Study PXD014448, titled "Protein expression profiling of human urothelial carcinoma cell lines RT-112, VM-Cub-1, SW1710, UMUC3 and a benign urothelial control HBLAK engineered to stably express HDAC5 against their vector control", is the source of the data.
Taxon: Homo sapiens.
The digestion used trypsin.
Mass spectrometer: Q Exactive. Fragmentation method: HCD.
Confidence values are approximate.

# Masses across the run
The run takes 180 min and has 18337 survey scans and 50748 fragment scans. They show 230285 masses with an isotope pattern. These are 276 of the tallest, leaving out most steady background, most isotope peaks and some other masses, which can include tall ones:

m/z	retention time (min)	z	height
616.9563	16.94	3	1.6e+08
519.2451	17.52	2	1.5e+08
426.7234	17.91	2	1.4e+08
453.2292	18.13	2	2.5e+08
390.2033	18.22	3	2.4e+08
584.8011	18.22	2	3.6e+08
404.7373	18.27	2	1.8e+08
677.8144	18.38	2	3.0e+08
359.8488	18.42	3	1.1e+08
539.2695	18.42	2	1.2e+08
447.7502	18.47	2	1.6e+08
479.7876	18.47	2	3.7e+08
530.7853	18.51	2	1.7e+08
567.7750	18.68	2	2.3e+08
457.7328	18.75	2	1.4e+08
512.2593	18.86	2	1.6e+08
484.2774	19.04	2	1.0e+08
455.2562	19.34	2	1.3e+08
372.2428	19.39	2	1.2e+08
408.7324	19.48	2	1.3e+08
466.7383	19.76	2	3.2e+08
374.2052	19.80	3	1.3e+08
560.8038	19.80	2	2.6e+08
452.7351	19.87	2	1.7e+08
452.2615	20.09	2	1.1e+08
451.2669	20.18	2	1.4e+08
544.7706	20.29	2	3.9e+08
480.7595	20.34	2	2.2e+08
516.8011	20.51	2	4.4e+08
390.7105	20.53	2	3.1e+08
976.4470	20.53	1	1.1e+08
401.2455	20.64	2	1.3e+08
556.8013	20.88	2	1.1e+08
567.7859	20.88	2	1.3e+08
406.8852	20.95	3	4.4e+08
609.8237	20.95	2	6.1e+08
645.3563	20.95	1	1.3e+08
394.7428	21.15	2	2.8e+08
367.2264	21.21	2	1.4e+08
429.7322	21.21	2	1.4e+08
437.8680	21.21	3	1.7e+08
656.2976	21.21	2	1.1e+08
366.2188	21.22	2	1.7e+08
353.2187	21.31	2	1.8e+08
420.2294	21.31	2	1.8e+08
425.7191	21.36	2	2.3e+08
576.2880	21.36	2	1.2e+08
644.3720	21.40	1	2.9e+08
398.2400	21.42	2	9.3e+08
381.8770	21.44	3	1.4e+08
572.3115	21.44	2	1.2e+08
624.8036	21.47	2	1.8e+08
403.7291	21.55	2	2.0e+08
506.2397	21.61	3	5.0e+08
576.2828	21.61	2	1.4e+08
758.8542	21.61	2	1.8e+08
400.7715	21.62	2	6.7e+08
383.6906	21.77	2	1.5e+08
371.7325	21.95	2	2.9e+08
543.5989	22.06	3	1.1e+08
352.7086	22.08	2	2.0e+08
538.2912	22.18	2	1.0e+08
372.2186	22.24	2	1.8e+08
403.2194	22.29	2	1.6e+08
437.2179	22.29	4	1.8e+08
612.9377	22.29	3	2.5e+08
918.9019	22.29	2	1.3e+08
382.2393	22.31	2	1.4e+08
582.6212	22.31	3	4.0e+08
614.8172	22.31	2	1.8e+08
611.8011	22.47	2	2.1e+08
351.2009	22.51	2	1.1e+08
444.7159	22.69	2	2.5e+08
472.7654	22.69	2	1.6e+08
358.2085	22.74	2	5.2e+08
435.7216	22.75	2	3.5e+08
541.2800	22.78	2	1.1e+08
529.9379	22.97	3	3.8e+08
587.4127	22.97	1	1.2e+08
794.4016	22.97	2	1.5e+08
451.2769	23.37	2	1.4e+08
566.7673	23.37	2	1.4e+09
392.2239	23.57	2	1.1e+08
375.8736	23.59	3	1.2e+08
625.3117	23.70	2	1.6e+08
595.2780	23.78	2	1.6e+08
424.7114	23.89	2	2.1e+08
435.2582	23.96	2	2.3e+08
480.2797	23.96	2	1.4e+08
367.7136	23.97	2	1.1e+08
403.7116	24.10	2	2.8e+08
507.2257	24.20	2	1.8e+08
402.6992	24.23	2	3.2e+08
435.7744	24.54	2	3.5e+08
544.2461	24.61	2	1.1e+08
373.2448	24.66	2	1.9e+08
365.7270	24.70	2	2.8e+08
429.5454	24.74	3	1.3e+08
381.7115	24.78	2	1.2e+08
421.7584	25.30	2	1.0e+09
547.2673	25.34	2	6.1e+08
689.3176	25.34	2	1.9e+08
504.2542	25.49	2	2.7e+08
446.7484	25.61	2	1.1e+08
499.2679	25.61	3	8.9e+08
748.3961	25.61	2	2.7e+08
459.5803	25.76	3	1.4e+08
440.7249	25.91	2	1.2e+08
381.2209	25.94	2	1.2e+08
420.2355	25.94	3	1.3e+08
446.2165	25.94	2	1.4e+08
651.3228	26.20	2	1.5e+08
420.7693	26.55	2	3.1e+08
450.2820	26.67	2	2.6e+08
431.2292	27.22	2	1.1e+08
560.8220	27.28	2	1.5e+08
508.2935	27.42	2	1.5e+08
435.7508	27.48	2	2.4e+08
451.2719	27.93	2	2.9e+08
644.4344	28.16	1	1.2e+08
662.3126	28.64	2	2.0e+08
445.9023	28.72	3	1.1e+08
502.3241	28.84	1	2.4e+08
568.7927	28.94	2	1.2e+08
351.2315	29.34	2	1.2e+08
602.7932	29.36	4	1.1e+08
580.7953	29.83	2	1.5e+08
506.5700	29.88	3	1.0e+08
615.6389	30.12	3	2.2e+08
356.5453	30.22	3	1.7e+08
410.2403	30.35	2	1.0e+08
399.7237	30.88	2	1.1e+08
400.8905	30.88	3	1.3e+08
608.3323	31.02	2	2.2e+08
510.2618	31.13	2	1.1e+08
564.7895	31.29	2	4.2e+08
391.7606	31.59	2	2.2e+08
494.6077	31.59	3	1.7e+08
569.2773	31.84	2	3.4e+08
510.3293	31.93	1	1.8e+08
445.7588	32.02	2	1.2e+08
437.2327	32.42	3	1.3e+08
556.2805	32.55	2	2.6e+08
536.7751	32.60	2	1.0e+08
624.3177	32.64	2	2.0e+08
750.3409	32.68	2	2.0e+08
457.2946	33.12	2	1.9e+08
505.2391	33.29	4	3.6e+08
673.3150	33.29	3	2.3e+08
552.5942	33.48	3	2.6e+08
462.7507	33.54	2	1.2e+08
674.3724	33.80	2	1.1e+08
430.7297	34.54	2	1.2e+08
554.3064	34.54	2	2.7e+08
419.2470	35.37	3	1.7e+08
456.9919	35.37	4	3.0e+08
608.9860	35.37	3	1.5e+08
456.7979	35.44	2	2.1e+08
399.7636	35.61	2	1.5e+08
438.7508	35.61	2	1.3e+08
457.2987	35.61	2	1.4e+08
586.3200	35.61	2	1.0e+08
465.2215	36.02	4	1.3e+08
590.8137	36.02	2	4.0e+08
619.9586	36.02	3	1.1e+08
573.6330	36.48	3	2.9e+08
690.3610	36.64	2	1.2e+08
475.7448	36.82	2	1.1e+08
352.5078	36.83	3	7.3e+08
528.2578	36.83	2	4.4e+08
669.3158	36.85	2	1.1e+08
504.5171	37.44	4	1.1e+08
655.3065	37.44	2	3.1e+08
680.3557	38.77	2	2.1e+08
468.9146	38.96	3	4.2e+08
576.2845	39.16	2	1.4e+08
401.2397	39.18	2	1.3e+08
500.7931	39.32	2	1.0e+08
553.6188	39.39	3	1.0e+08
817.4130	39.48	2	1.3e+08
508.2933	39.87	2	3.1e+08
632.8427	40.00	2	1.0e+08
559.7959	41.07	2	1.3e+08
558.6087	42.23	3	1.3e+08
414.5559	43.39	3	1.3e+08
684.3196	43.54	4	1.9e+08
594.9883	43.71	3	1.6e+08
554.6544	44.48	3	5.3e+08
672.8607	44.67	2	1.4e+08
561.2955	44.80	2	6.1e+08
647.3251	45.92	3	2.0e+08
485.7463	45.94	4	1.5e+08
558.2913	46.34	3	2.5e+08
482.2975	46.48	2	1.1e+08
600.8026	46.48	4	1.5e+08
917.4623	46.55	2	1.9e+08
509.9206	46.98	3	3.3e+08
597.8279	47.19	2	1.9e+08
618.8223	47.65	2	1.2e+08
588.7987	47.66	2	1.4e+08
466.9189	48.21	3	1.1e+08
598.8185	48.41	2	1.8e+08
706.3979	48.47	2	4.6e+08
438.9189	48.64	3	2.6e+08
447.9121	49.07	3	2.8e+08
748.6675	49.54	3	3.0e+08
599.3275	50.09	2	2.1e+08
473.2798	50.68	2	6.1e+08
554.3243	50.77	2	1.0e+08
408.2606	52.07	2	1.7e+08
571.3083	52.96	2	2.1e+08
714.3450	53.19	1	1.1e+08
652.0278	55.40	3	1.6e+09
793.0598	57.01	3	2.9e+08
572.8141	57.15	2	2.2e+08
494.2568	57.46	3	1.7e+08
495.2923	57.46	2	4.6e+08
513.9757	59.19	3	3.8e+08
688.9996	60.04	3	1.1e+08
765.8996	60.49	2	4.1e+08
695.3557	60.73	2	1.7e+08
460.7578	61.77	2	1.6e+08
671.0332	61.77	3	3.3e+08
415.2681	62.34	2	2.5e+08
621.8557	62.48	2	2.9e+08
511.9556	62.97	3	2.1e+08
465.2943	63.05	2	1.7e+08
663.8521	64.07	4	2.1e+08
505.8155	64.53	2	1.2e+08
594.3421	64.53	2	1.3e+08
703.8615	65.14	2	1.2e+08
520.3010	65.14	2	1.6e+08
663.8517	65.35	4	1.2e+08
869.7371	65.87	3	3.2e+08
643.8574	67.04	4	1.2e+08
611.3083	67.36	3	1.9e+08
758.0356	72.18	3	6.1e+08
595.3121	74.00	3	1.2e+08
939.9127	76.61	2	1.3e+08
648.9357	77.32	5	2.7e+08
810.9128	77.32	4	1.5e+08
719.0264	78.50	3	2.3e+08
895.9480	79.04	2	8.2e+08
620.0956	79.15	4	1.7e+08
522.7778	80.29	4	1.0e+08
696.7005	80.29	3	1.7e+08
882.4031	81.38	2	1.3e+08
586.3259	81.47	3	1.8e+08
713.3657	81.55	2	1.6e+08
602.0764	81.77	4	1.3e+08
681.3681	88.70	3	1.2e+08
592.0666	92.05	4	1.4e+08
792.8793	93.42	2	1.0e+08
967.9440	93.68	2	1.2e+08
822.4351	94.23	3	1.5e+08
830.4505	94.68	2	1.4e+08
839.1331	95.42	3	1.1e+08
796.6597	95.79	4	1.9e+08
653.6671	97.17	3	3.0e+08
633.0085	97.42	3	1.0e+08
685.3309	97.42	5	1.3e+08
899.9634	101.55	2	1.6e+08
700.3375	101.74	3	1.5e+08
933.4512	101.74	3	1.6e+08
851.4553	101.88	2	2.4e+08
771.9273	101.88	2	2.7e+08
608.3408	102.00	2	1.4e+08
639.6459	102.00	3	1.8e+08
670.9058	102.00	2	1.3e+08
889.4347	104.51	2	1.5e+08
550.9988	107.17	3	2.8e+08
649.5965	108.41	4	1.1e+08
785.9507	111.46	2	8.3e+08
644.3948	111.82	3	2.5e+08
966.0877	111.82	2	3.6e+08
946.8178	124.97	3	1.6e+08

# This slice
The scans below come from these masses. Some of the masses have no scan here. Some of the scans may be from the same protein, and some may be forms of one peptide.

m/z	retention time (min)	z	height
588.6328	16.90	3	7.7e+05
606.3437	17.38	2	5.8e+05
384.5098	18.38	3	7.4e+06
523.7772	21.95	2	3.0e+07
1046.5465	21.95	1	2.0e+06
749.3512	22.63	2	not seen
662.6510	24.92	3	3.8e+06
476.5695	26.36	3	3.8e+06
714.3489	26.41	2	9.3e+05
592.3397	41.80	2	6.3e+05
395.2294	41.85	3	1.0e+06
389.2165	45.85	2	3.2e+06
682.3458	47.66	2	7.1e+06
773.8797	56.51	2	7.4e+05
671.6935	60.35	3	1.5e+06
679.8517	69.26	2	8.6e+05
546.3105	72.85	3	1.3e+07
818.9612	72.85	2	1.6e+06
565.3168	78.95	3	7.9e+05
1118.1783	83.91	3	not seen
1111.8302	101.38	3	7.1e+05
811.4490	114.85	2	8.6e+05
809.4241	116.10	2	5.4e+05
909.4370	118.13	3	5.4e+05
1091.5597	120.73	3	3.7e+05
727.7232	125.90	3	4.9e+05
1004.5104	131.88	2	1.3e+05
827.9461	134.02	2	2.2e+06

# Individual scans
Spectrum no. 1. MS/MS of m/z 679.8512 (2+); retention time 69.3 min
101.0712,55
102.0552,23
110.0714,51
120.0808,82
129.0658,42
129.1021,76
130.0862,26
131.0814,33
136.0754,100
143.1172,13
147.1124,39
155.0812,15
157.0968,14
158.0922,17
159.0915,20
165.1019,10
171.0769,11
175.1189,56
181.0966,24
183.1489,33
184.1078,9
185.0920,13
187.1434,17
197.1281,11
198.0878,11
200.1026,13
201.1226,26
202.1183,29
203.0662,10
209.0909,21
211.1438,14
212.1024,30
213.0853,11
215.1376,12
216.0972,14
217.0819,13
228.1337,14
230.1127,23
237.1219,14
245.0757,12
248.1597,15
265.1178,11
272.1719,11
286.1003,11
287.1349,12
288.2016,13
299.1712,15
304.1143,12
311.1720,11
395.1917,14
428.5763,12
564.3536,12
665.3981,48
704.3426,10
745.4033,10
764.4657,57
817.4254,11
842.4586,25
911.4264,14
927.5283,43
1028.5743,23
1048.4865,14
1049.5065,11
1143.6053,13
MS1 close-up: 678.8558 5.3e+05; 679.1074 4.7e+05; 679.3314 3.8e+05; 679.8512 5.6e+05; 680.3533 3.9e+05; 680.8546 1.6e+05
Ion assignments: 101.0712 (a2), 129.0658 (b2), 136.0754 (imm. Y), 158.0922 (y1-NH3), 175.1189 (y1), 198.0878 (b3-H2O), 216.0972 (b3), 288.2016 (y2), 304.1143 (int(SDT)), 564.3536 (y4), 665.3981 (y5), 764.4657 (y6), 927.5283 (y7), 1028.5743 (y8), 1143.6053 (y9)
Candidate: GASDTYVTYLIR
Estimated confidence: 99%

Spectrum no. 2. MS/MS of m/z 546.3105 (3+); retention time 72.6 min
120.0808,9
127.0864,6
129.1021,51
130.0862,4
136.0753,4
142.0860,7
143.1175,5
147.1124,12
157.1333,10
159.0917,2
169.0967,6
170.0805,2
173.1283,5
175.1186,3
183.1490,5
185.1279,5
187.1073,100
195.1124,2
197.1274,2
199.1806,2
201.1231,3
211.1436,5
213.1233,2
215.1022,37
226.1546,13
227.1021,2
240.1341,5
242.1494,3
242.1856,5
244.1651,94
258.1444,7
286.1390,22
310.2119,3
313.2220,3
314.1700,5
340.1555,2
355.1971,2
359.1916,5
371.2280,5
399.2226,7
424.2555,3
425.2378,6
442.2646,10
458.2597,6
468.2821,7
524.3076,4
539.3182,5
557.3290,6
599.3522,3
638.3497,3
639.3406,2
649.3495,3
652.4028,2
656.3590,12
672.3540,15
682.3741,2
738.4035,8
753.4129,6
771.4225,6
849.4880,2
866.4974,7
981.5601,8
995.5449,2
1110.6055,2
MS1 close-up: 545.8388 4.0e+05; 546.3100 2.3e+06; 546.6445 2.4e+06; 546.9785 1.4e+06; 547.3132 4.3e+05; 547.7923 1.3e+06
Ion assignments: 129.1021 (y1-H2O), 130.0862 (y1-NH3), 147.1124 (y1), 157.1333 (int(AI-CO)), 183.1490 (int(PL-CO)), 185.1279 (int(AI)), 187.1073 (a2), 211.1436 (int(PL)), 215.1022 (b2), 226.1546 (y2-H2O), 227.1021 (int(EP)), 242.1856 (int(IK)), 244.1651 (y2), 258.1444 (a3), 286.1390 (b3), 310.2119 (int(PLV)), 313.2220 (int(AIK)), 314.1700 (int(VDV)), 355.1971 (int(KEP)), 359.1916 (y3), 371.2280 (a4), 399.2226 (b4), 425.2378 (b8-NH3^2), 442.2646 (int(AIKE)), 458.2597 (y4), 468.2821 (int(IKEP)), 524.3076 (int(PLVDV)), 539.3182 (y5-H2O), 557.3290 (y5), 638.3497 (b6-H2O), 656.3590 (b6), 672.3540 (y6), 753.4129 (b7), 771.4225 (y7), 866.4974 (b8), 981.5601 (y9), 1110.6055 (y10)
Candidate: DVAIKEPLVDVVDPK
Estimated confidence: 99%

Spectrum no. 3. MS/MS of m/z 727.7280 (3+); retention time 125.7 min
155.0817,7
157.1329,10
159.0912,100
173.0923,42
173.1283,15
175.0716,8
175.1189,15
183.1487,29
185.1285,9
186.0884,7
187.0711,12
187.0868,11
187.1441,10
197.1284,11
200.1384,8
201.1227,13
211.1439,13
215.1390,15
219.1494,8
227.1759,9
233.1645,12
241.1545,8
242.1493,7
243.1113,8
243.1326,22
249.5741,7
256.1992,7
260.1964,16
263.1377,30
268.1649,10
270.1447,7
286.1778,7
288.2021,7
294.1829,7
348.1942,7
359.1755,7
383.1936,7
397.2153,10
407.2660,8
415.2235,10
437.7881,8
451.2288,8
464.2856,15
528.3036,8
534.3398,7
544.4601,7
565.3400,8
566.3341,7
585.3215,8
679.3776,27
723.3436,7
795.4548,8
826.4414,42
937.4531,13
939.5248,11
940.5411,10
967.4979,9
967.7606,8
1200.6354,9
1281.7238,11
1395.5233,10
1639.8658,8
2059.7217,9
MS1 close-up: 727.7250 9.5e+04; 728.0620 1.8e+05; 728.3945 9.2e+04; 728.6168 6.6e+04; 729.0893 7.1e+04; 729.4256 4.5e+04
Ion assignments: 155.0817 (b2-H2O), 157.1329 (int(AI-CO)), 159.0912 (imm. W), 173.0923 (b2), 173.1283 (int(SL-CO)), 175.0716 (int(SS)), 183.1487 (int(PL-CO)), 185.1285 (int(AI)), 201.1227 (int(SL)), 211.1439 (int(PL)), 215.1390 (int(IE-CO)), 243.1326 (int(IE)), 260.1964 (y2), 268.1649 (b3-H2O), 286.1778 (b3), 348.1942 (int(SLF)), 397.2153 (b4-H2O), 407.2660 (y3), 415.2235 (b4), 464.2856 (y4), 528.3036 (b5), 565.3400 (y5), 585.3215 (b6), 679.3776 (y6), 795.4548 (b8), 826.4414 (y7), 939.5248 (y8), 1200.6354 (y11)
Candidate: TAIELGPLWSSSLFNTGFLK
Estimated confidence: 99%

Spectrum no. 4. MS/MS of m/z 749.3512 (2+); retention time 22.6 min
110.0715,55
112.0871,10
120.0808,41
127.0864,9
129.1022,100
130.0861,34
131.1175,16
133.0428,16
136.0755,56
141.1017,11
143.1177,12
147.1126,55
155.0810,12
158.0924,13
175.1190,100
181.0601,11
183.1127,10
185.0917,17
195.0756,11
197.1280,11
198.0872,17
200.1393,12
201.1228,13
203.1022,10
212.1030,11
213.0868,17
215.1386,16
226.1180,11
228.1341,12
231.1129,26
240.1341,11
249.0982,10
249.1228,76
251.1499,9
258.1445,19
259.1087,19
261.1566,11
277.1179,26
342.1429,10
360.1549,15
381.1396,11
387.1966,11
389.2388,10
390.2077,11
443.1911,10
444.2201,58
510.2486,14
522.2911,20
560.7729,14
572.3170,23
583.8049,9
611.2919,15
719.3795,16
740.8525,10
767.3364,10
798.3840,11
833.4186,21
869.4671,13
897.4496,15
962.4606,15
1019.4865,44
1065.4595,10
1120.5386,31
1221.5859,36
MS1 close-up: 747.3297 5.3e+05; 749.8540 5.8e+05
Ion assignments: 112.0871 (imm. R-NH3), 120.0808 (imm. F), 127.0864 (int(GP-CO)), 155.0810 (int(GP)), 158.0924 (y1-NH3), 175.1190 (y1), 185.0917 (int(PD-CO)), 203.1022 (int(TT)), 213.0868 (int(PD)), 249.1228 (a2), 259.1087 (b2-H2O), 277.1179 (b2), 360.1549 (b3-H2O), 387.1966 (y3), 444.2201 (y4), 510.2486 (y9^2), 560.7729 (y10^2), 572.3170 (y5), 611.2919 (y11^2), 719.3795 (y6), 833.4186 (y7), 962.4606 (y8), 1019.4865 (y9), 1120.5386 (y10), 1221.5859 (y11)
Candidate: EFTTGENFKGPDR
Estimated confidence: 99%

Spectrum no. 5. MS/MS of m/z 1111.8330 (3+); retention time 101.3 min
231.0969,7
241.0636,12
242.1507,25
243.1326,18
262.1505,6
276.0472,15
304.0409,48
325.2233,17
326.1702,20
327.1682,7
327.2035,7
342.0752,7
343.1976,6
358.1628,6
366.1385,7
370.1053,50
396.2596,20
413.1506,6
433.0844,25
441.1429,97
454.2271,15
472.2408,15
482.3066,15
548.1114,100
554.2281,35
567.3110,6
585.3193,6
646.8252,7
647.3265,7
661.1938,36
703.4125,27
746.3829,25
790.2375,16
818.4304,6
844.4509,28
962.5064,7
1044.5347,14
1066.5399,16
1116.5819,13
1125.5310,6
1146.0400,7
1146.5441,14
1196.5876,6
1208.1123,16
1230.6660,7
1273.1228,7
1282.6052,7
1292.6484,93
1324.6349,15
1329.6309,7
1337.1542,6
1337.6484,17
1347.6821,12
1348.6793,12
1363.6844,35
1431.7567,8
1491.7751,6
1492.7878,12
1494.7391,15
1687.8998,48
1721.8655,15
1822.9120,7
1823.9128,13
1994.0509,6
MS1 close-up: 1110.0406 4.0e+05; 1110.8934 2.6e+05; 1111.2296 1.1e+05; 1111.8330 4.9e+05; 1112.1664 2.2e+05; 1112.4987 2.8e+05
Ion assignments: 231.0969 (int(ET)), 243.1326 (int(LE)), 262.1505 (y2), 276.0472 (a2), 304.0409 (b2), 325.2233 (int(PVK)), 343.1976 (y6-H2O^2), 358.1628 (int(EDL)), 396.2596 (int(PVKA)), 433.0844 (b3), 548.1114 (b4), 646.8252 (y11^2), 647.3265 (y11^2+i), 661.1938 (b5), 703.4125 (y6), 790.2375 (b6), 818.4304 (y7), 844.4509 (y15^2), 1066.5399 (y9), 1208.1123 (y22^2), 1292.6484 (y11), 1337.1542 (y24^2), 1337.6484 (y24^2+i), 1363.6844 (y12), 1491.7751 (y13), 1687.8998 (y15)
Candidate: C(+39.99)C(+57.02)EDLEEAQEGQDVPVKAPETFDNITISR
Estimated confidence: 90%

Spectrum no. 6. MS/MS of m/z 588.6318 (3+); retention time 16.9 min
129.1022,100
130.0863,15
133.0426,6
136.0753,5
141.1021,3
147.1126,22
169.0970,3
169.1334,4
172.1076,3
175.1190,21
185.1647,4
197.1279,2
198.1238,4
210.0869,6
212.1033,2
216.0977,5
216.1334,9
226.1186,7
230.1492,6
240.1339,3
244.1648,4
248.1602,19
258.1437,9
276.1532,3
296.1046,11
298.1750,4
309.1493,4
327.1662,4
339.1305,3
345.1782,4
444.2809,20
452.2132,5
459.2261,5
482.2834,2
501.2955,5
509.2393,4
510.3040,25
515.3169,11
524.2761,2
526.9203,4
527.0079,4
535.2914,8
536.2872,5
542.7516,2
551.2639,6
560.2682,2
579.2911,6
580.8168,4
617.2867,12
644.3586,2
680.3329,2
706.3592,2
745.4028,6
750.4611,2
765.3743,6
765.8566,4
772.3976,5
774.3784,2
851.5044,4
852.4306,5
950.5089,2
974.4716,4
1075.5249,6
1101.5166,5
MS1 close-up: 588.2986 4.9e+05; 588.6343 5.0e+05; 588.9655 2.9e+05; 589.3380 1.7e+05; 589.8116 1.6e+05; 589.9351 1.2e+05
Ion assignments: 129.1022 (y1-H2O), 130.0863 (y1-NH3), 147.1126 (y1), 198.1238 (b2-H2O), 216.1334 (b2), 230.1492 (y2-H2O), 248.1602 (y2), 298.1750 (int(PVT)), 327.1662 (b3-H2O), 345.1782 (b3), 444.2809 (y4), 515.3169 (y5), 551.2639 (b10-H2O^2), 560.2682 (b5), 644.3586 (y6), 745.4028 (y7), 765.3743 (y14-H2O^2), 774.3784 (y14^2), 974.4716 (y9), 1075.5249 (y10), 1101.5166 (b10-H2O)
Candidate: SKETNKTDNTEAPVTK as its M+1 isotope
Estimated confidence: 99%

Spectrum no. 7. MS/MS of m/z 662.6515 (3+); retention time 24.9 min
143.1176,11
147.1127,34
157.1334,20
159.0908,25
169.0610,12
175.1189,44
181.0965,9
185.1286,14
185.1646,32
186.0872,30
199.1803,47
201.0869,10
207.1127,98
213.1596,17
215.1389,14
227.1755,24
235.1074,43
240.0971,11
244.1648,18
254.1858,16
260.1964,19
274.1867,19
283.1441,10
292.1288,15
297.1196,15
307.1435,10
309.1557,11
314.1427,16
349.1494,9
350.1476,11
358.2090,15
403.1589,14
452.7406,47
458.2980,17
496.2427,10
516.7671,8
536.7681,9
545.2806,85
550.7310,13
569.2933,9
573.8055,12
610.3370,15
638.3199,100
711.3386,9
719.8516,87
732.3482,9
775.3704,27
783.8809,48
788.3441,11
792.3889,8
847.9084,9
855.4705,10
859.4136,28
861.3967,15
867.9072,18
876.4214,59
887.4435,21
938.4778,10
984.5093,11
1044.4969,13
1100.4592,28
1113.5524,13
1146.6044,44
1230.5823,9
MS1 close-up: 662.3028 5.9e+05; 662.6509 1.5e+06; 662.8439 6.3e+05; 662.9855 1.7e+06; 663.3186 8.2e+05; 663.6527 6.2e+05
Ion assignments: 147.1127 (y1), 199.1803 (a2), 227.1755 (b2), 550.7310 (y9^2), 1100.4592 (y9)
Candidate: LIITSAEASPAEC(+57.02)C(+57.02)QHAK
Estimated confidence: 60%

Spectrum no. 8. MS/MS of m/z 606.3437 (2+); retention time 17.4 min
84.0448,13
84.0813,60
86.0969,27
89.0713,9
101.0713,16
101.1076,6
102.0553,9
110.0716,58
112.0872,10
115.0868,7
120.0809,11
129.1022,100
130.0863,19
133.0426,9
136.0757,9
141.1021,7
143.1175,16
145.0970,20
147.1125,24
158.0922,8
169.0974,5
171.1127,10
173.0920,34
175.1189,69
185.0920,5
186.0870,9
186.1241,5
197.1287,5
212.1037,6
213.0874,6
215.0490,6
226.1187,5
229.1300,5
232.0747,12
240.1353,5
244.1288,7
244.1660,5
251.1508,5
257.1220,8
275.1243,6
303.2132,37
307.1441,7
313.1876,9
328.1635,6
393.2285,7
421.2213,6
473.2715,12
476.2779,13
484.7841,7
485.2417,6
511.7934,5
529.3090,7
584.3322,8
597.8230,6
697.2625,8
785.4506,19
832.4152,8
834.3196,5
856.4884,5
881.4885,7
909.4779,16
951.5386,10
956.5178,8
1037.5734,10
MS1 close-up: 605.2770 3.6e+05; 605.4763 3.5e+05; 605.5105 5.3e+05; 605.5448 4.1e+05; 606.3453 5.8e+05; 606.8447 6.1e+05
Ion assignments: 84.0448 (imm. E-H2O), 84.0813 (imm. K-NH3), 101.1076 (imm. K), 102.0553 (imm. E), 112.0872 (imm. R-NH3), 145.0970 (a2), 158.0922 (y1-NH3), 173.0920 (b2), 175.1189 (y1), 226.1187 (b3-H2O), 240.1353 (int(AAP)), 244.1288 (b3), 303.2132 (y2), 484.7841 (y8^2), 511.7934 (y9-NH3^2), 529.3090 (y4), 881.4885 (a9), 909.4779 (b9), 951.5386 (y8-NH3), 1037.5734 (b10)
Candidate: TAAPSVRPEKR
Estimated confidence: 99%

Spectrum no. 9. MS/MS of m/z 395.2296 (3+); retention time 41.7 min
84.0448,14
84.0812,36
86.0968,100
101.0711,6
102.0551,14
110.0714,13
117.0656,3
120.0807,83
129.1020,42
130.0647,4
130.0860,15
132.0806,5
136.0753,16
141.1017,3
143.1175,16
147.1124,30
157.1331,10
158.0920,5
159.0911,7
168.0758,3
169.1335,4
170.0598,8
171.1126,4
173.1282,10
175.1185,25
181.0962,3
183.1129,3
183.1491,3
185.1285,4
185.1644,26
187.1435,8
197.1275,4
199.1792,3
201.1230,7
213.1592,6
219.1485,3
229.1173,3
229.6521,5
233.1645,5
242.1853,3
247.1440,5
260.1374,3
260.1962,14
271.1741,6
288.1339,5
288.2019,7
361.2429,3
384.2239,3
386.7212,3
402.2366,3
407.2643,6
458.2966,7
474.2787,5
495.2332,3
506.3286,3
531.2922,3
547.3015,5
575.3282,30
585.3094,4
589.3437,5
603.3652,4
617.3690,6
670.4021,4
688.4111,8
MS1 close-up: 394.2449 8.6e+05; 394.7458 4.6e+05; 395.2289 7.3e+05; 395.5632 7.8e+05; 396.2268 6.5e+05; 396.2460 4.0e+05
Ion assignments: 84.0448 (imm. E-H2O), 84.0812 (imm. K-NH3), 86.0968 (imm. L/I), 102.0551 (imm. E), 120.0807 (imm. F), 129.1020 (y1-H2O), 130.0860 (y1-NH3), 147.1124 (y1), 242.1853 (y2-H2O), 260.1962 (y2), 384.2239 (b4-H2O), 402.2366 (b4), 407.2643 (y3), 506.3286 (y4), 531.2922 (b5-H2O), 617.3690 (y5-H2O)
Candidate: KVSSFEVFLK
Estimated confidence: 99%

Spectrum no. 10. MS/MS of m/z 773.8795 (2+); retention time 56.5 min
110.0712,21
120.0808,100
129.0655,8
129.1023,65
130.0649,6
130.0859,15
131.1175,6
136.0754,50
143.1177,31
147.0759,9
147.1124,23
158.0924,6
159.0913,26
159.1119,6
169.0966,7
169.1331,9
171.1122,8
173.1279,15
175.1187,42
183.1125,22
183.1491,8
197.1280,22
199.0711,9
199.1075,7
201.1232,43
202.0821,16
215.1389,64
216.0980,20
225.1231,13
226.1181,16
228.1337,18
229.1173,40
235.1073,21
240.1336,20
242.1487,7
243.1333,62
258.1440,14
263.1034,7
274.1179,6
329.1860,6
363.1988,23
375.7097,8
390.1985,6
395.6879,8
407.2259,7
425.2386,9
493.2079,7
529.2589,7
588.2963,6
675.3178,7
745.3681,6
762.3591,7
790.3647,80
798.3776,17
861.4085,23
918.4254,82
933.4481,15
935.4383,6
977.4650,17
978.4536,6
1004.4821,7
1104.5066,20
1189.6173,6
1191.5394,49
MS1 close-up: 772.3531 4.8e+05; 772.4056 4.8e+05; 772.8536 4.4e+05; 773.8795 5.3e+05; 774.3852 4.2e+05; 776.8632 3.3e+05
Ion assignments: 158.0924 (y1-NH3), 159.0913 (imm. W), 175.1187 (y1), 215.1389 (a2), 216.0980 (int(GSA)), 225.1231 (b2-H2O), 226.1181 (int(GAP)), 243.1333 (b2), 363.1988 (y3), 395.6879 (y8^2), 425.2386 (b4-H2O), 790.3647 (y8), 861.4085 (y9), 918.4254 (y10), 1104.5066 (y11), 1191.5394 (y12)
Candidate: ELISWGAPGSADSTR
Estimated confidence: 99%

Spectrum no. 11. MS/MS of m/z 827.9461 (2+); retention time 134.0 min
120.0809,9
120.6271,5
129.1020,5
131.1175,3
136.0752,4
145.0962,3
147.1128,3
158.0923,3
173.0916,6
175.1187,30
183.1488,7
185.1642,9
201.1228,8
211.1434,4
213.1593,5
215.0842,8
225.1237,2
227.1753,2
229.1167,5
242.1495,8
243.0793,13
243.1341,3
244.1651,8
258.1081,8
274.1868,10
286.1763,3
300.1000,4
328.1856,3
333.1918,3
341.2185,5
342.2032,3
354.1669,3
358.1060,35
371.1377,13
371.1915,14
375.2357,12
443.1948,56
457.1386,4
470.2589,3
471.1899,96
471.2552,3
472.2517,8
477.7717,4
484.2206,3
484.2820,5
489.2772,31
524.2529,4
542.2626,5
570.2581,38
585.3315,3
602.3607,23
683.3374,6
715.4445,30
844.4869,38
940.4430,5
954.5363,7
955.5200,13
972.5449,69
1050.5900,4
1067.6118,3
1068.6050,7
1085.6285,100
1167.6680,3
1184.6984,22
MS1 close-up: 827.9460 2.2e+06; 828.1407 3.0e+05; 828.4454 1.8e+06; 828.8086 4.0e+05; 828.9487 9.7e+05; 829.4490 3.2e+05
Ion assignments: 158.0923 (y1-NH3), 175.1187 (y1), 185.1642 (int(LV-CO)), 201.1228 (int(TV)), 213.1593 (int(LV)), 215.0842 (a2), 225.1237 (int(EL-H2O)), 227.1753 (int(LI)), 229.1167 (int(DL)), 242.1495 (int(IQ)), 243.0793 (b2), 243.1341 (int(EL)), 258.1081 (int(QE)), 274.1868 (y2), 328.1856 (int(VDL)), 341.2185 (int(VIQ)), 358.1060 (b3), 371.1915 (int(IQE)), 375.2357 (y3), 443.1948 (a4), 470.2589 (int(VIQE)), 471.1899 (b4), 472.2517 (y4-NH3), 477.7717 (y8-H2O^2), 489.2772 (y4), 542.2626 (a5), 570.2581 (b5), 585.3315 (y5-NH3), 602.3607 (y5), 683.3374 (b6), 715.4445 (y6), 844.4869 (y7), 940.4430 (b8), 954.5363 (y8-H2O), 955.5200 (y8-NH3), 972.5449 (y8), 1067.6118 (y9-H2O), 1068.6050 (y9-NH3), 1085.6285 (y9), 1167.6680 (y10-NH3), 1184.6984 (y10)
Candidate: C(+39.99)VDLVIQELINTVR
Estimated confidence: 75%

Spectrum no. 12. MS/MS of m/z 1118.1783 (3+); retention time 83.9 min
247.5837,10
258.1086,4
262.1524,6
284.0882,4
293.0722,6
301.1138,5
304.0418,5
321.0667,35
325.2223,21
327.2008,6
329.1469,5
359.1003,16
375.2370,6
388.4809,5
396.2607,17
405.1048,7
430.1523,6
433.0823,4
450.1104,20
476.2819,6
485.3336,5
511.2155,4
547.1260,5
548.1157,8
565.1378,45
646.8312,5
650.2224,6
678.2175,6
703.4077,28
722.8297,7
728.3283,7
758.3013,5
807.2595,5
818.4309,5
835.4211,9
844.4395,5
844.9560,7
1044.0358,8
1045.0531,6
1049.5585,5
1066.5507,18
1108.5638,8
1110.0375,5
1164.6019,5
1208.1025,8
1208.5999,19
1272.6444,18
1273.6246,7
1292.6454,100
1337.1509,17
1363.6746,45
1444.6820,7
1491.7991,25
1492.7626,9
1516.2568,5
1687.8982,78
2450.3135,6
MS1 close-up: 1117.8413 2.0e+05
Ion assignments: 258.1086 (int(QE)), 262.1524 (y2), 293.0722 (a2), 301.1138 (int(GQD)), 321.0667 (b2), 325.2223 (int(PVK)), 329.1469 (int(EAQ)), 375.2370 (y3), 396.2607 (int(PVKA)), 405.1048 (int(C(+57.02)ED)), 450.1104 (b3), 476.2819 (y4), 547.1260 (b4-H2O), 565.1378 (b4), 646.8312 (y11^2), 650.2224 (a5), 678.2175 (b5), 703.4077 (y6), 807.2595 (b6), 818.4309 (y7), 844.4395 (y15^2), 1044.0358 (y19^2), 1066.5507 (y9), 1108.5638 (y20^2), 1208.1025 (y22^2), 1208.5999 (y22^2+i), 1272.6444 (y23^2), 1292.6454 (y11), 1337.1509 (y24^2), 1363.6746 (y12), 1491.7991 (y13), 1687.8982 (y15)
Candidate: C(+57.02)C(+57.02)EDLEEAQEGQDVPVKAPETFDNITISR as its M+2 isotope
Estimated confidence: 99%

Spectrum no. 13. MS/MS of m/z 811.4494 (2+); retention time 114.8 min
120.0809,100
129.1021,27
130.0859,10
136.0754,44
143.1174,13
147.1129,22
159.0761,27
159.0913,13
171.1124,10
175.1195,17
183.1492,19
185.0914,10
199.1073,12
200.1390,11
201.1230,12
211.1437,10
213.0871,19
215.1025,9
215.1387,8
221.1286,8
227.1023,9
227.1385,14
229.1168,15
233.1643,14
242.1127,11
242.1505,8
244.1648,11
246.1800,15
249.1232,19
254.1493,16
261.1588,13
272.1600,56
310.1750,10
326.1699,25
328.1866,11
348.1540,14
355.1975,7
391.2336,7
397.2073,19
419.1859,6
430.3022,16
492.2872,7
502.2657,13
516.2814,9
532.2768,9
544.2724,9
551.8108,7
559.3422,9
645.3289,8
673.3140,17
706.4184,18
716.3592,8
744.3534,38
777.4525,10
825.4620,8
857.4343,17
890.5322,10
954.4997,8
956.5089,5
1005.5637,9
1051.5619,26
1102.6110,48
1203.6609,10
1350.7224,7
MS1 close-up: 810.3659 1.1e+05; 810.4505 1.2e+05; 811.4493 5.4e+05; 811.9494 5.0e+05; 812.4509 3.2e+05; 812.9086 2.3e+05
Ion assignments: 120.0809 (imm. F), 129.1021 (y1-H2O), 130.0859 (y1-NH3), 143.1174 (int(GL-CO)), 147.1129 (y1), 159.0761 (b2), 171.1124 (int(GL)), 185.0914 (int(PD-CO)), 199.1073 (int(TP)), 201.1230 (int(DL-CO)), 213.0871 (int(PD)), 221.1286 (int(FT-CO)), 229.1168 (int(DL)), 233.1643 (int(LF-CO)), 244.1648 (a3), 246.1800 (y2), 249.1232 (int(FT)), 254.1493 (b3-H2O), 261.1588 (int(LF)), 272.1600 (b3), 326.1699 (int(PDL)), 348.1540 (int(AFE)), 397.2073 (int(PDLA)), 430.3022 (y4), 502.2657 (b5-H2O), 544.2724 (int(PDLAF)), 551.8108 (y10^2), 559.3422 (y5), 673.3140 (int(PDLAFE)), 706.4184 (y6), 777.4525 (y7), 890.5322 (y8), 1005.5637 (y9), 1102.6110 (y10), 1203.6609 (y11), 1350.7224 (y12)
Candidate: TGLFTPDLAFEAIVK
Estimated confidence: 99%

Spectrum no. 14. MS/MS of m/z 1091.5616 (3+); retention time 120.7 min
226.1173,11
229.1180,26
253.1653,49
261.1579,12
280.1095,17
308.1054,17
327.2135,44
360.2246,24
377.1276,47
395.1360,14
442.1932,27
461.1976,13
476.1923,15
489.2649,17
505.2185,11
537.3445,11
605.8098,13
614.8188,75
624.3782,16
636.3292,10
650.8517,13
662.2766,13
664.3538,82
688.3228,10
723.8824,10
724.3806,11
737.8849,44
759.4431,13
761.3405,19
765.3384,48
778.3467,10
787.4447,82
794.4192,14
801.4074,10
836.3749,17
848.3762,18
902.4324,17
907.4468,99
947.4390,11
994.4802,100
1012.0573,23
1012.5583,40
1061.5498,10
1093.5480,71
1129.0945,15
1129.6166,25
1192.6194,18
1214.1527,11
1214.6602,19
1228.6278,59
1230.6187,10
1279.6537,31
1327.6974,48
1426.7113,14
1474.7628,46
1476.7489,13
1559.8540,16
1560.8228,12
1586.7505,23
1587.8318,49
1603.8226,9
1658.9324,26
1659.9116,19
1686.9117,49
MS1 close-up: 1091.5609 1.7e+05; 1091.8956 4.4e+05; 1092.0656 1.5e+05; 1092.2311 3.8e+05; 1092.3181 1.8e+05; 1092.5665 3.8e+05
Ion assignments: 226.1173 (int(PQ)), 261.1579 (int(FL)), 280.1095 (int(C(+57.02)F-CO)), 308.1054 (int(C(+57.02)F)), 327.2135 (b2), 360.2246 (y3), 377.1276 (int(C(+57.02)FS-H2O)), 395.1360 (int(C(+57.02)FS)), 442.1932 (int(PQTD)), 489.2649 (y4), 537.3445 (b4), 605.8098 (b10-H2O^2), 614.8188 (b10^2), 624.3782 (b5), 636.3292 (y5), 662.2766 (int(PSSFEN)), 664.3538 (b11^2), 688.3228 (int(PQTDVF)), 737.8849 (b12^2), 759.4431 (a6), 787.4447 (b6), 794.4192 (b13^2), 907.4468 (y8), 994.4802 (y9), 1012.5583 (b8), 1093.5480 (y10), 1192.6194 (y11), 1228.6278 (b10), 1279.6537 (y12), 1327.6974 (b11), 1426.7113 (y13), 1474.7628 (b12), 1559.8540 (a13), 1586.7505 (y14), 1587.8318 (b13), 1686.9117 (b14)
Candidate: (+57.02)-LRPLSYPQTDVFLVC(+57.02)FSVVSPSSFENVK
Estimated confidence: 55%

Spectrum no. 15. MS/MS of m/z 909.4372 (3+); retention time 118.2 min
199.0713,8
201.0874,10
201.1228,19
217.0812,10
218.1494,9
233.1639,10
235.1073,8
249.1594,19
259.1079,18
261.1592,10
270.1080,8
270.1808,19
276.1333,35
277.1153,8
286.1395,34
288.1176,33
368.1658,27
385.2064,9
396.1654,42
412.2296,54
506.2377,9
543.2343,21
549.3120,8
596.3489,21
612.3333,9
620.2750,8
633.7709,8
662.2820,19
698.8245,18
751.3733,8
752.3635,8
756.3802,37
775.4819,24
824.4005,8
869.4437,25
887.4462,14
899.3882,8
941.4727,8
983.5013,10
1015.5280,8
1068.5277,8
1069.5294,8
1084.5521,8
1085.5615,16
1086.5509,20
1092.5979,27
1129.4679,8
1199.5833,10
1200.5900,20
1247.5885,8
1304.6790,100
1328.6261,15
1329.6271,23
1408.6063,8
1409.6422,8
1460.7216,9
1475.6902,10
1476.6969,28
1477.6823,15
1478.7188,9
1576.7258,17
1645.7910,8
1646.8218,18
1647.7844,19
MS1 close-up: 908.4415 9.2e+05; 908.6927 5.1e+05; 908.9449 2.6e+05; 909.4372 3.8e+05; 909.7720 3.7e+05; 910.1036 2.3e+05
Ion assignments: 259.1079 (b2), 368.1658 (a3), 396.1654 (b3), 506.2377 (int(PDHGV)), 543.2343 (b4), 549.3120 (y4), 633.7709 (b10^2), 662.2820 (b11^2), 775.4819 (y6), 899.3882 (b7-H2O), 1092.5979 (y9), 1129.4679 (b9), 1304.6790 (y11)
Candidate: (-17.03)-QFHFTSWPDHGVPDTTDLLINFR
Estimated confidence: 90%

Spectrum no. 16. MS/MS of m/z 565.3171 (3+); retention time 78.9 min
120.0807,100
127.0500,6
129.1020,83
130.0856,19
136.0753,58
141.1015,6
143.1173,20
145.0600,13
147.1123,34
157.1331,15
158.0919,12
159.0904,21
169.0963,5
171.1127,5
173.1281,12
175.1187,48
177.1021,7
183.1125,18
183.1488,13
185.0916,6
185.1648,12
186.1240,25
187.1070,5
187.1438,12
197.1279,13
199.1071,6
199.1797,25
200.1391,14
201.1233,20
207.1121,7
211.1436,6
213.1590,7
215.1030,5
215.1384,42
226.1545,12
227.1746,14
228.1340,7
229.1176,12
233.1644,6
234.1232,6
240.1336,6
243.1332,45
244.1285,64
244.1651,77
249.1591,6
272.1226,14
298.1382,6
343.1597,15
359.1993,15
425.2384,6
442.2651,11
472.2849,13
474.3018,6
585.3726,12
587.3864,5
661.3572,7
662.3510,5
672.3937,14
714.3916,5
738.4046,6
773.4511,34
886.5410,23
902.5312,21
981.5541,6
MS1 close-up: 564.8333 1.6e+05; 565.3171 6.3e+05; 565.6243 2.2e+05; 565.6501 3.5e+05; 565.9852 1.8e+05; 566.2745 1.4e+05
Ion assignments: 129.1020 (y1-H2O), 130.0856 (y1-NH3), 145.0600 (a1), 147.1123 (y1), 226.1545 (y2-H2O), 244.1285 (a2), 244.1651 (y2), 272.1226 (b2), 343.1597 (b3), 425.2384 (int(PLVD)), 442.2651 (int(AIKE)), 981.5541 (y9)
Candidate: (+57.02)-DVAIKEPLVDVVDPK
Estimated confidence: 40%

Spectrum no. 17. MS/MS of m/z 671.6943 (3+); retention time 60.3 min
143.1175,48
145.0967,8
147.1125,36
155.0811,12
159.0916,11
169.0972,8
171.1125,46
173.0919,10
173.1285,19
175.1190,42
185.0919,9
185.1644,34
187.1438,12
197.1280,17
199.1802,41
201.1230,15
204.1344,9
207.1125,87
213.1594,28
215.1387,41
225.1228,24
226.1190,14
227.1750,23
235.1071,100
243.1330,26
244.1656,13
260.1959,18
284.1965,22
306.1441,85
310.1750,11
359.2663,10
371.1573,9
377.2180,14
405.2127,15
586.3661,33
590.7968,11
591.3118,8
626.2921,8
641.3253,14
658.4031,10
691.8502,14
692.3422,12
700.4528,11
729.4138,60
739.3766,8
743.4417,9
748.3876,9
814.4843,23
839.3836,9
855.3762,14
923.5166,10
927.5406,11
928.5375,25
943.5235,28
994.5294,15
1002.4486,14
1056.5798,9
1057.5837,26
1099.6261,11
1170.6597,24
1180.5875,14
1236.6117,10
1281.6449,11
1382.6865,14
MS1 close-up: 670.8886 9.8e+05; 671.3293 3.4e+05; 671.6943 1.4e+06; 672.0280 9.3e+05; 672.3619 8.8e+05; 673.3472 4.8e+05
Ion assignments: 147.1125 (y1), 207.1125 (a2), 235.1071 (b2), 260.1959 (y2), 306.1441 (b3), 359.2663 (y3), 371.1573 (int(PSAD)), 377.2180 (a4), 405.2127 (b4), 590.7968 (y12^2), 641.3253 (y13^2), 691.8502 (y14^2), 729.4138 (y7), 739.3766 (y15-H2O^2), 748.3876 (y15^2), 994.5294 (y10), 1180.5875 (y12), 1281.6449 (y13), 1382.6865 (y14)
Candidate: AYAVILTTGEAGHPSADVLK
Estimated confidence: 99%
Likely co-fragmented peptide: AVLENNLGAAVLR (2+), giving 171.1125 (b2), 175.1190 (y1), 284.1965 (b3), 586.3661 (y6), 927.5406 (y9), 1056.5798 (y10)

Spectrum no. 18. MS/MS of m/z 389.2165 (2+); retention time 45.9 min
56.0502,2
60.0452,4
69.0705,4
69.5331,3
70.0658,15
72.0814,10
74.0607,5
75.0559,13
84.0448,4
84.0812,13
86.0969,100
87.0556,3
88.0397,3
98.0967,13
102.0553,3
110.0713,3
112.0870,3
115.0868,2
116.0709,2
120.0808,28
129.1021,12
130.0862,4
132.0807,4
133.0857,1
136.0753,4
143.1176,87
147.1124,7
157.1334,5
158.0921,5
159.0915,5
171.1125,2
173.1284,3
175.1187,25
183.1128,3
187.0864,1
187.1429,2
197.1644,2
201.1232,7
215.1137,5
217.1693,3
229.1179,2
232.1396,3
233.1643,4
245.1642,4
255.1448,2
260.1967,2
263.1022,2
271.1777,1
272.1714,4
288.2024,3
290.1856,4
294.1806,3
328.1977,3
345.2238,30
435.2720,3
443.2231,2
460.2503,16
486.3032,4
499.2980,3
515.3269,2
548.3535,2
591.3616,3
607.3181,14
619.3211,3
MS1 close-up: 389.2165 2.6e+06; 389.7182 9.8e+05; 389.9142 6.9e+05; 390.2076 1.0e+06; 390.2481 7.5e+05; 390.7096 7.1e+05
Ion assignments: none made
Candidate: no peptide assigned

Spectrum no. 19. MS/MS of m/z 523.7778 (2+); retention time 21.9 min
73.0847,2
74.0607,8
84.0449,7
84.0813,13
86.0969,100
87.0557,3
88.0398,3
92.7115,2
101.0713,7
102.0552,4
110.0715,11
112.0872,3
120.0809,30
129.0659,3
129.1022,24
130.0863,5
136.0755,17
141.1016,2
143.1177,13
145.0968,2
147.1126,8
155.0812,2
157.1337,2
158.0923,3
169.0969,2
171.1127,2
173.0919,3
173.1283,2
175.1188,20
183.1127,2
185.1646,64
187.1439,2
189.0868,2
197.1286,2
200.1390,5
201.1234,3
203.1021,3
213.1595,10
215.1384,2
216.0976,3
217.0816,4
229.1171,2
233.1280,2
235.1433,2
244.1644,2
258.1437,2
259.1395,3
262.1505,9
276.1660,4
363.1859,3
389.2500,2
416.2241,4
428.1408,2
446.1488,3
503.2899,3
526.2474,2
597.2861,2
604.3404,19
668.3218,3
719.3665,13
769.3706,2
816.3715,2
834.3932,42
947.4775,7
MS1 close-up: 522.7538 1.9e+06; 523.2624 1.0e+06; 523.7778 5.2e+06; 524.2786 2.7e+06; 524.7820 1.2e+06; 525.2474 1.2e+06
Ion assignments: 74.0607 (imm. T), 86.0969 (imm. L/I), 87.0557 (imm. N), 88.0398 (imm. D), 112.0872 (imm. R-NH3), 158.0923 (y1-NH3), 175.1188 (y1), 185.1646 (a2), 187.1439 (int(IT-CO)), 189.0868 (int(DT-CO)), 197.1286 (int(IT-H2O)), 201.1234 (int(ID-CO)), 213.1595 (b2), 215.1384 (int(IT)), 216.0976 (int(TN)), 217.0816 (int(DT)), 229.1171 (int(ID)), 259.1395 (y2-NH3), 276.1660 (y2), 389.2500 (y3), 446.1488 (int(DDTN)), 503.2899 (y4), 526.2474 (b5-H2O), 604.3404 (y5), 719.3665 (y6), 834.3932 (y7), 947.4775 (y8)
Candidate: VIDDTNITR
Estimated confidence: 99%

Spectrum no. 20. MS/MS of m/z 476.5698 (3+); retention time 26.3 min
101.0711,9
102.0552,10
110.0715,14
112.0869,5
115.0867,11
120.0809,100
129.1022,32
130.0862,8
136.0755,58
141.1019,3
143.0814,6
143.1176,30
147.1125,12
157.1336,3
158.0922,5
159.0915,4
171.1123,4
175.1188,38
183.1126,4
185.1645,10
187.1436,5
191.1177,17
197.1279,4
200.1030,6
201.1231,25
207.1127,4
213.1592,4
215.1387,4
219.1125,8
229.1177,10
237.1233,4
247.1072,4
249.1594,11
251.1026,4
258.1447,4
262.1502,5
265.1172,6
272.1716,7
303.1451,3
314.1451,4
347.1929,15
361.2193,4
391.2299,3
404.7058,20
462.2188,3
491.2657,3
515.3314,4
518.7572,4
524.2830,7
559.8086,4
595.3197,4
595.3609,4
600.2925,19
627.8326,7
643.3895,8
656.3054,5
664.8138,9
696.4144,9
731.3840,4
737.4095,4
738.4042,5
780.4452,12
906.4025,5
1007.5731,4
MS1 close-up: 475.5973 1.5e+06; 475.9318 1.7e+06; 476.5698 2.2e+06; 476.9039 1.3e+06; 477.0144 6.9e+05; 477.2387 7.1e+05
Ion assignments: 102.0552 (imm. E), 112.0869 (imm. R-NH3), 120.0809 (imm. F), 136.0755 (imm. Y), 158.0922 (y1-NH3), 175.1188 (y1), 201.1231 (a2), 229.1177 (b2), 347.1929 (y5^2), 404.7058 (y6^2), 462.2188 (y7^2), 518.7572 (y8^2), 600.2925 (y9^2), 656.3054 (y10-NH3^2), 664.8138 (y10^2), 906.4025 (y7-NH3)
Candidate: VEYLDDRNTFR
Estimated confidence: 99%

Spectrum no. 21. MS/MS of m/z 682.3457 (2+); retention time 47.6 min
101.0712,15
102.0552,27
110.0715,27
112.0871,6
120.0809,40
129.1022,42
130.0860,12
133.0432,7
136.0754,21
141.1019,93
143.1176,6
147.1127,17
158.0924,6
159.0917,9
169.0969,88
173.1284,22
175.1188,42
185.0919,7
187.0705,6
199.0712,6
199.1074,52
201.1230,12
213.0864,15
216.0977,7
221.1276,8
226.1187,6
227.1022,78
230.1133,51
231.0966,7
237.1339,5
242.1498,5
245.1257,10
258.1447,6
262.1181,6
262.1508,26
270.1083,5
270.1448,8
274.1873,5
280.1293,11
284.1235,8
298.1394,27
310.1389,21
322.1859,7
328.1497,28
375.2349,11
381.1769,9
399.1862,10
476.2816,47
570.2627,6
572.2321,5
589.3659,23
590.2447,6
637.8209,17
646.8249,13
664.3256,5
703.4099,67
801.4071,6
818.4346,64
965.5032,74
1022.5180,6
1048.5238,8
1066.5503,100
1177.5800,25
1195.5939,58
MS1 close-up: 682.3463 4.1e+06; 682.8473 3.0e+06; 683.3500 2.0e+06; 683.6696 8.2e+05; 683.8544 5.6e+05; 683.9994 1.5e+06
Compared with scan 5, this peptide measures about 1969.80 Da lighter. Shared peaks include scan 5's y2, y6, y7, y9 and y11^2.
Ion assignments: 102.0552 (imm. E), 112.0871 (imm. R-NH3), 120.0809 (imm. F), 141.1019 (a2), 158.0924 (y1-NH3), 169.0969 (b2), 173.1284 (int(IS-CO)), 175.1188 (y1), 199.1074 (int(PE-CO)), 201.1230 (int(IS)), 213.0864 (int(ET-H2O)), 227.1022 (int(PE)), 231.0966 (int(ET)), 245.1257 (y2-NH3), 262.1508 (y2), 270.1448 (a3), 280.1293 (b3-H2O), 298.1394 (b3), 310.1389 (int(PET-H2O)), 328.1497 (int(PET)), 375.2349 (y3), 381.1769 (b4-H2O), 399.1862 (b4), 476.2816 (y4), 589.3659 (y5), 590.2447 (int(PETFD)), 637.8209 (y11-H2O^2), 646.8249 (y11^2), 703.4099 (y6), 801.4071 (y7-NH3), 818.4346 (y7), 965.5032 (y8), 1066.5503 (y9), 1177.5800 (y10-H2O), 1195.5939 (y10)
Candidate: APETFDNITISR
Estimated confidence: 99%

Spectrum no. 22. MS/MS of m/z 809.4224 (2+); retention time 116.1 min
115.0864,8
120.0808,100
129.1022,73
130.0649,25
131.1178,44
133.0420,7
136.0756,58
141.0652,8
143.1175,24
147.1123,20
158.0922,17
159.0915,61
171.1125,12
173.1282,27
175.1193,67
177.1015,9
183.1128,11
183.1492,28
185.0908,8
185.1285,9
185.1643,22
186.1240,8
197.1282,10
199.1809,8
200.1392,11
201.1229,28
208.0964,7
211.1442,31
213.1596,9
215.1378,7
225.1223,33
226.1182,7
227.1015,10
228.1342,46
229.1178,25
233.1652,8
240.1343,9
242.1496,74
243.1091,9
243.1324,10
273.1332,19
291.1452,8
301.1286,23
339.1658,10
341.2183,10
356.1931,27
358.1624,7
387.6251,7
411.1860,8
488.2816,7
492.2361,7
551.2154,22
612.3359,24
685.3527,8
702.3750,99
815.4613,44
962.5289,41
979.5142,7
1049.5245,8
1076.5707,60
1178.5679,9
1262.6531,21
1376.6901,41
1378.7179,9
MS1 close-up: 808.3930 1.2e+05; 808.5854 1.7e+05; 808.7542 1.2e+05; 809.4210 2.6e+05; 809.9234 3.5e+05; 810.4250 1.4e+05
Ion assignments: 120.0808 (imm. F), 158.0922 (y1-NH3), 159.0915 (imm. W), 175.1193 (y1), 183.1492 (int(LP-CO)), 211.1442 (int(LP)), 225.1223 (b2-NH3), 242.1496 (b2), 243.1091 (int(QN)), 273.1332 (int(NW-CO)), 301.1286 (int(NW)), 339.1658 (b3-NH3), 356.1931 (b3), 492.2361 (y3), 685.3527 (y5-NH3), 702.3750 (y5), 815.4613 (y6), 962.5289 (y7), 1076.5707 (y8), 1262.6531 (y9), 1376.6901 (y10)
Candidate: LQNWNFLPLWMR
Estimated confidence: 99%

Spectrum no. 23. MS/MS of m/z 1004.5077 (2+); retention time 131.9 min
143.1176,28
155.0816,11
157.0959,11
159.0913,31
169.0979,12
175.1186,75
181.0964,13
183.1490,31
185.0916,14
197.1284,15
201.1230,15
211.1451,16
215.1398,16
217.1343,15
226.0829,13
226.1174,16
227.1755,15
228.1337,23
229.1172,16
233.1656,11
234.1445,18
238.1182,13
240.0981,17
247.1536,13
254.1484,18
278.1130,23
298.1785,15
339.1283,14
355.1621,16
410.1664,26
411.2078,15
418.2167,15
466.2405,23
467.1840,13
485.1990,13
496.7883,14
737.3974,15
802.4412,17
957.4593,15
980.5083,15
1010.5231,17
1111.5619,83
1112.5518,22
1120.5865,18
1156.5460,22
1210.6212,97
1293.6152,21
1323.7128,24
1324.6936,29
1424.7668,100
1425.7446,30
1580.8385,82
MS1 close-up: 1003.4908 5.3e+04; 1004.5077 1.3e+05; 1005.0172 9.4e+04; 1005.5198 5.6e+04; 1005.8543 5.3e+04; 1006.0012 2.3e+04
Ion assignments: 155.0816 (int(GP)), 157.0959 (int(GV)), 175.1186 (y1), 185.0916 (int(PS)), 197.1284 (int(TI-H2O)), 201.1230 (int(VT)), 215.1398 (int(TI)), 228.1337 (int(AGV)), 339.1283 (b4-H2O), 410.1664 (b5-H2O), 466.2405 (y4), 467.1840 (b6-H2O), 485.1990 (b6), 737.3974 (y7), 980.5083 (b11-H2O), 1010.5231 (y9), 1111.5619 (y10), 1210.6212 (y11), 1323.7128 (y12), 1424.7668 (y13), 1580.8385 (y15)
Candidate: DGPSAGVTIVTC(+57.02)LASLFSGR
Estimated confidence: 99%

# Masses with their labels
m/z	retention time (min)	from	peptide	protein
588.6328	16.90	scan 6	SKETNKTDNTEAPVTK as its M+1 isotope	SLC34A2
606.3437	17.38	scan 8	TAAPSVRPEKR	BOP1
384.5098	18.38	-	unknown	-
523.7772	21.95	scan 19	VIDDTNITR	KRT18 (or a close relative)
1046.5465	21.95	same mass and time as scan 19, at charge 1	VIDDTNITR	KRT18 (or a close relative)
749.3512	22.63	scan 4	EFTTGENFKGPDR	QSOX2
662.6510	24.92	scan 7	LIITSAEASPAEC(+57.02)C(+57.02)QHAK (uncertain)	GAPVD1, if the peptide is right
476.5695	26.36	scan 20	VEYLDDRNTFR	TP53
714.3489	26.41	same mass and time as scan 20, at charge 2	VEYLDDRNTFR	TP53
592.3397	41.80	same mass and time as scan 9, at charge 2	KVSSFEVFLK	DCDC2
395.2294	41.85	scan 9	KVSSFEVFLK	DCDC2
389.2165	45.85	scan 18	unknown	-
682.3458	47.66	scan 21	APETFDNITISR	SLC34A2
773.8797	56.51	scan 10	ELISWGAPGSADSTR	TAP1
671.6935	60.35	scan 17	AYAVILTTGEAGHPSADVLK	PTPRJ
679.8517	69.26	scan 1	GASDTYVTYLIR	PTPRJ
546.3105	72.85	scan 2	DVAIKEPLVDVVDPK	PRMT1
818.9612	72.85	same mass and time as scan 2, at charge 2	DVAIKEPLVDVVDPK	PRMT1
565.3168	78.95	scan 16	(+57.02)-DVAIKEPLVDVVDPK (only a guess)	PRMT1, if the peptide is right
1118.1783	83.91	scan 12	C(+57.02)C(+57.02)EDLEEAQEGQDVPVKAPETFDNITISR as its M+2 isotope	SLC34A2
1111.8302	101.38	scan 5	C(+39.99)C(+57.02)EDLEEAQEGQDVPVKAPETFDNITISR	SLC34A2
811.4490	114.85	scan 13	TGLFTPDLAFEAIVK	DNM2
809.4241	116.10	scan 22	LQNWNFLPLWMR	SLC34A2
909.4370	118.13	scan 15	(-17.03)-QFHFTSWPDHGVPDTTDLLINFR	PTPRJ
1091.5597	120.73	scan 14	(+57.02)-LRPLSYPQTDVFLVC(+57.02)FSVVSPSSFENVK (uncertain)	CDC42, if the peptide is right
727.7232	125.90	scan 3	TAIELGPLWSSSLFNTGFLK	TRMT1L
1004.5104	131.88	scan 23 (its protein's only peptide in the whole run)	DGPSAGVTIVTC(+57.02)LASLFSGR	LONP2 (rests on one peptide)
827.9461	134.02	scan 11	C(+39.99)VDLVIQELINTVR (uncertain)	DNM2, if the peptide is right

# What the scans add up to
- Scans 1, 15 and 17: 3 peptides of Receptor-type tyrosine-protein phosphatase eta (PTPRJ, Q12913). These scans cover residues 849-868, 877-888 and 1197-1219 of its 1337 residues.
- Scans 5, 6, 12, 21 and 22: 4 peptides of Sodium-dependent phosphate transport protein 2B (SLC34A2, O95436). These scans cover residues 32-47, 587-598 and 644-672 of its 690 residues.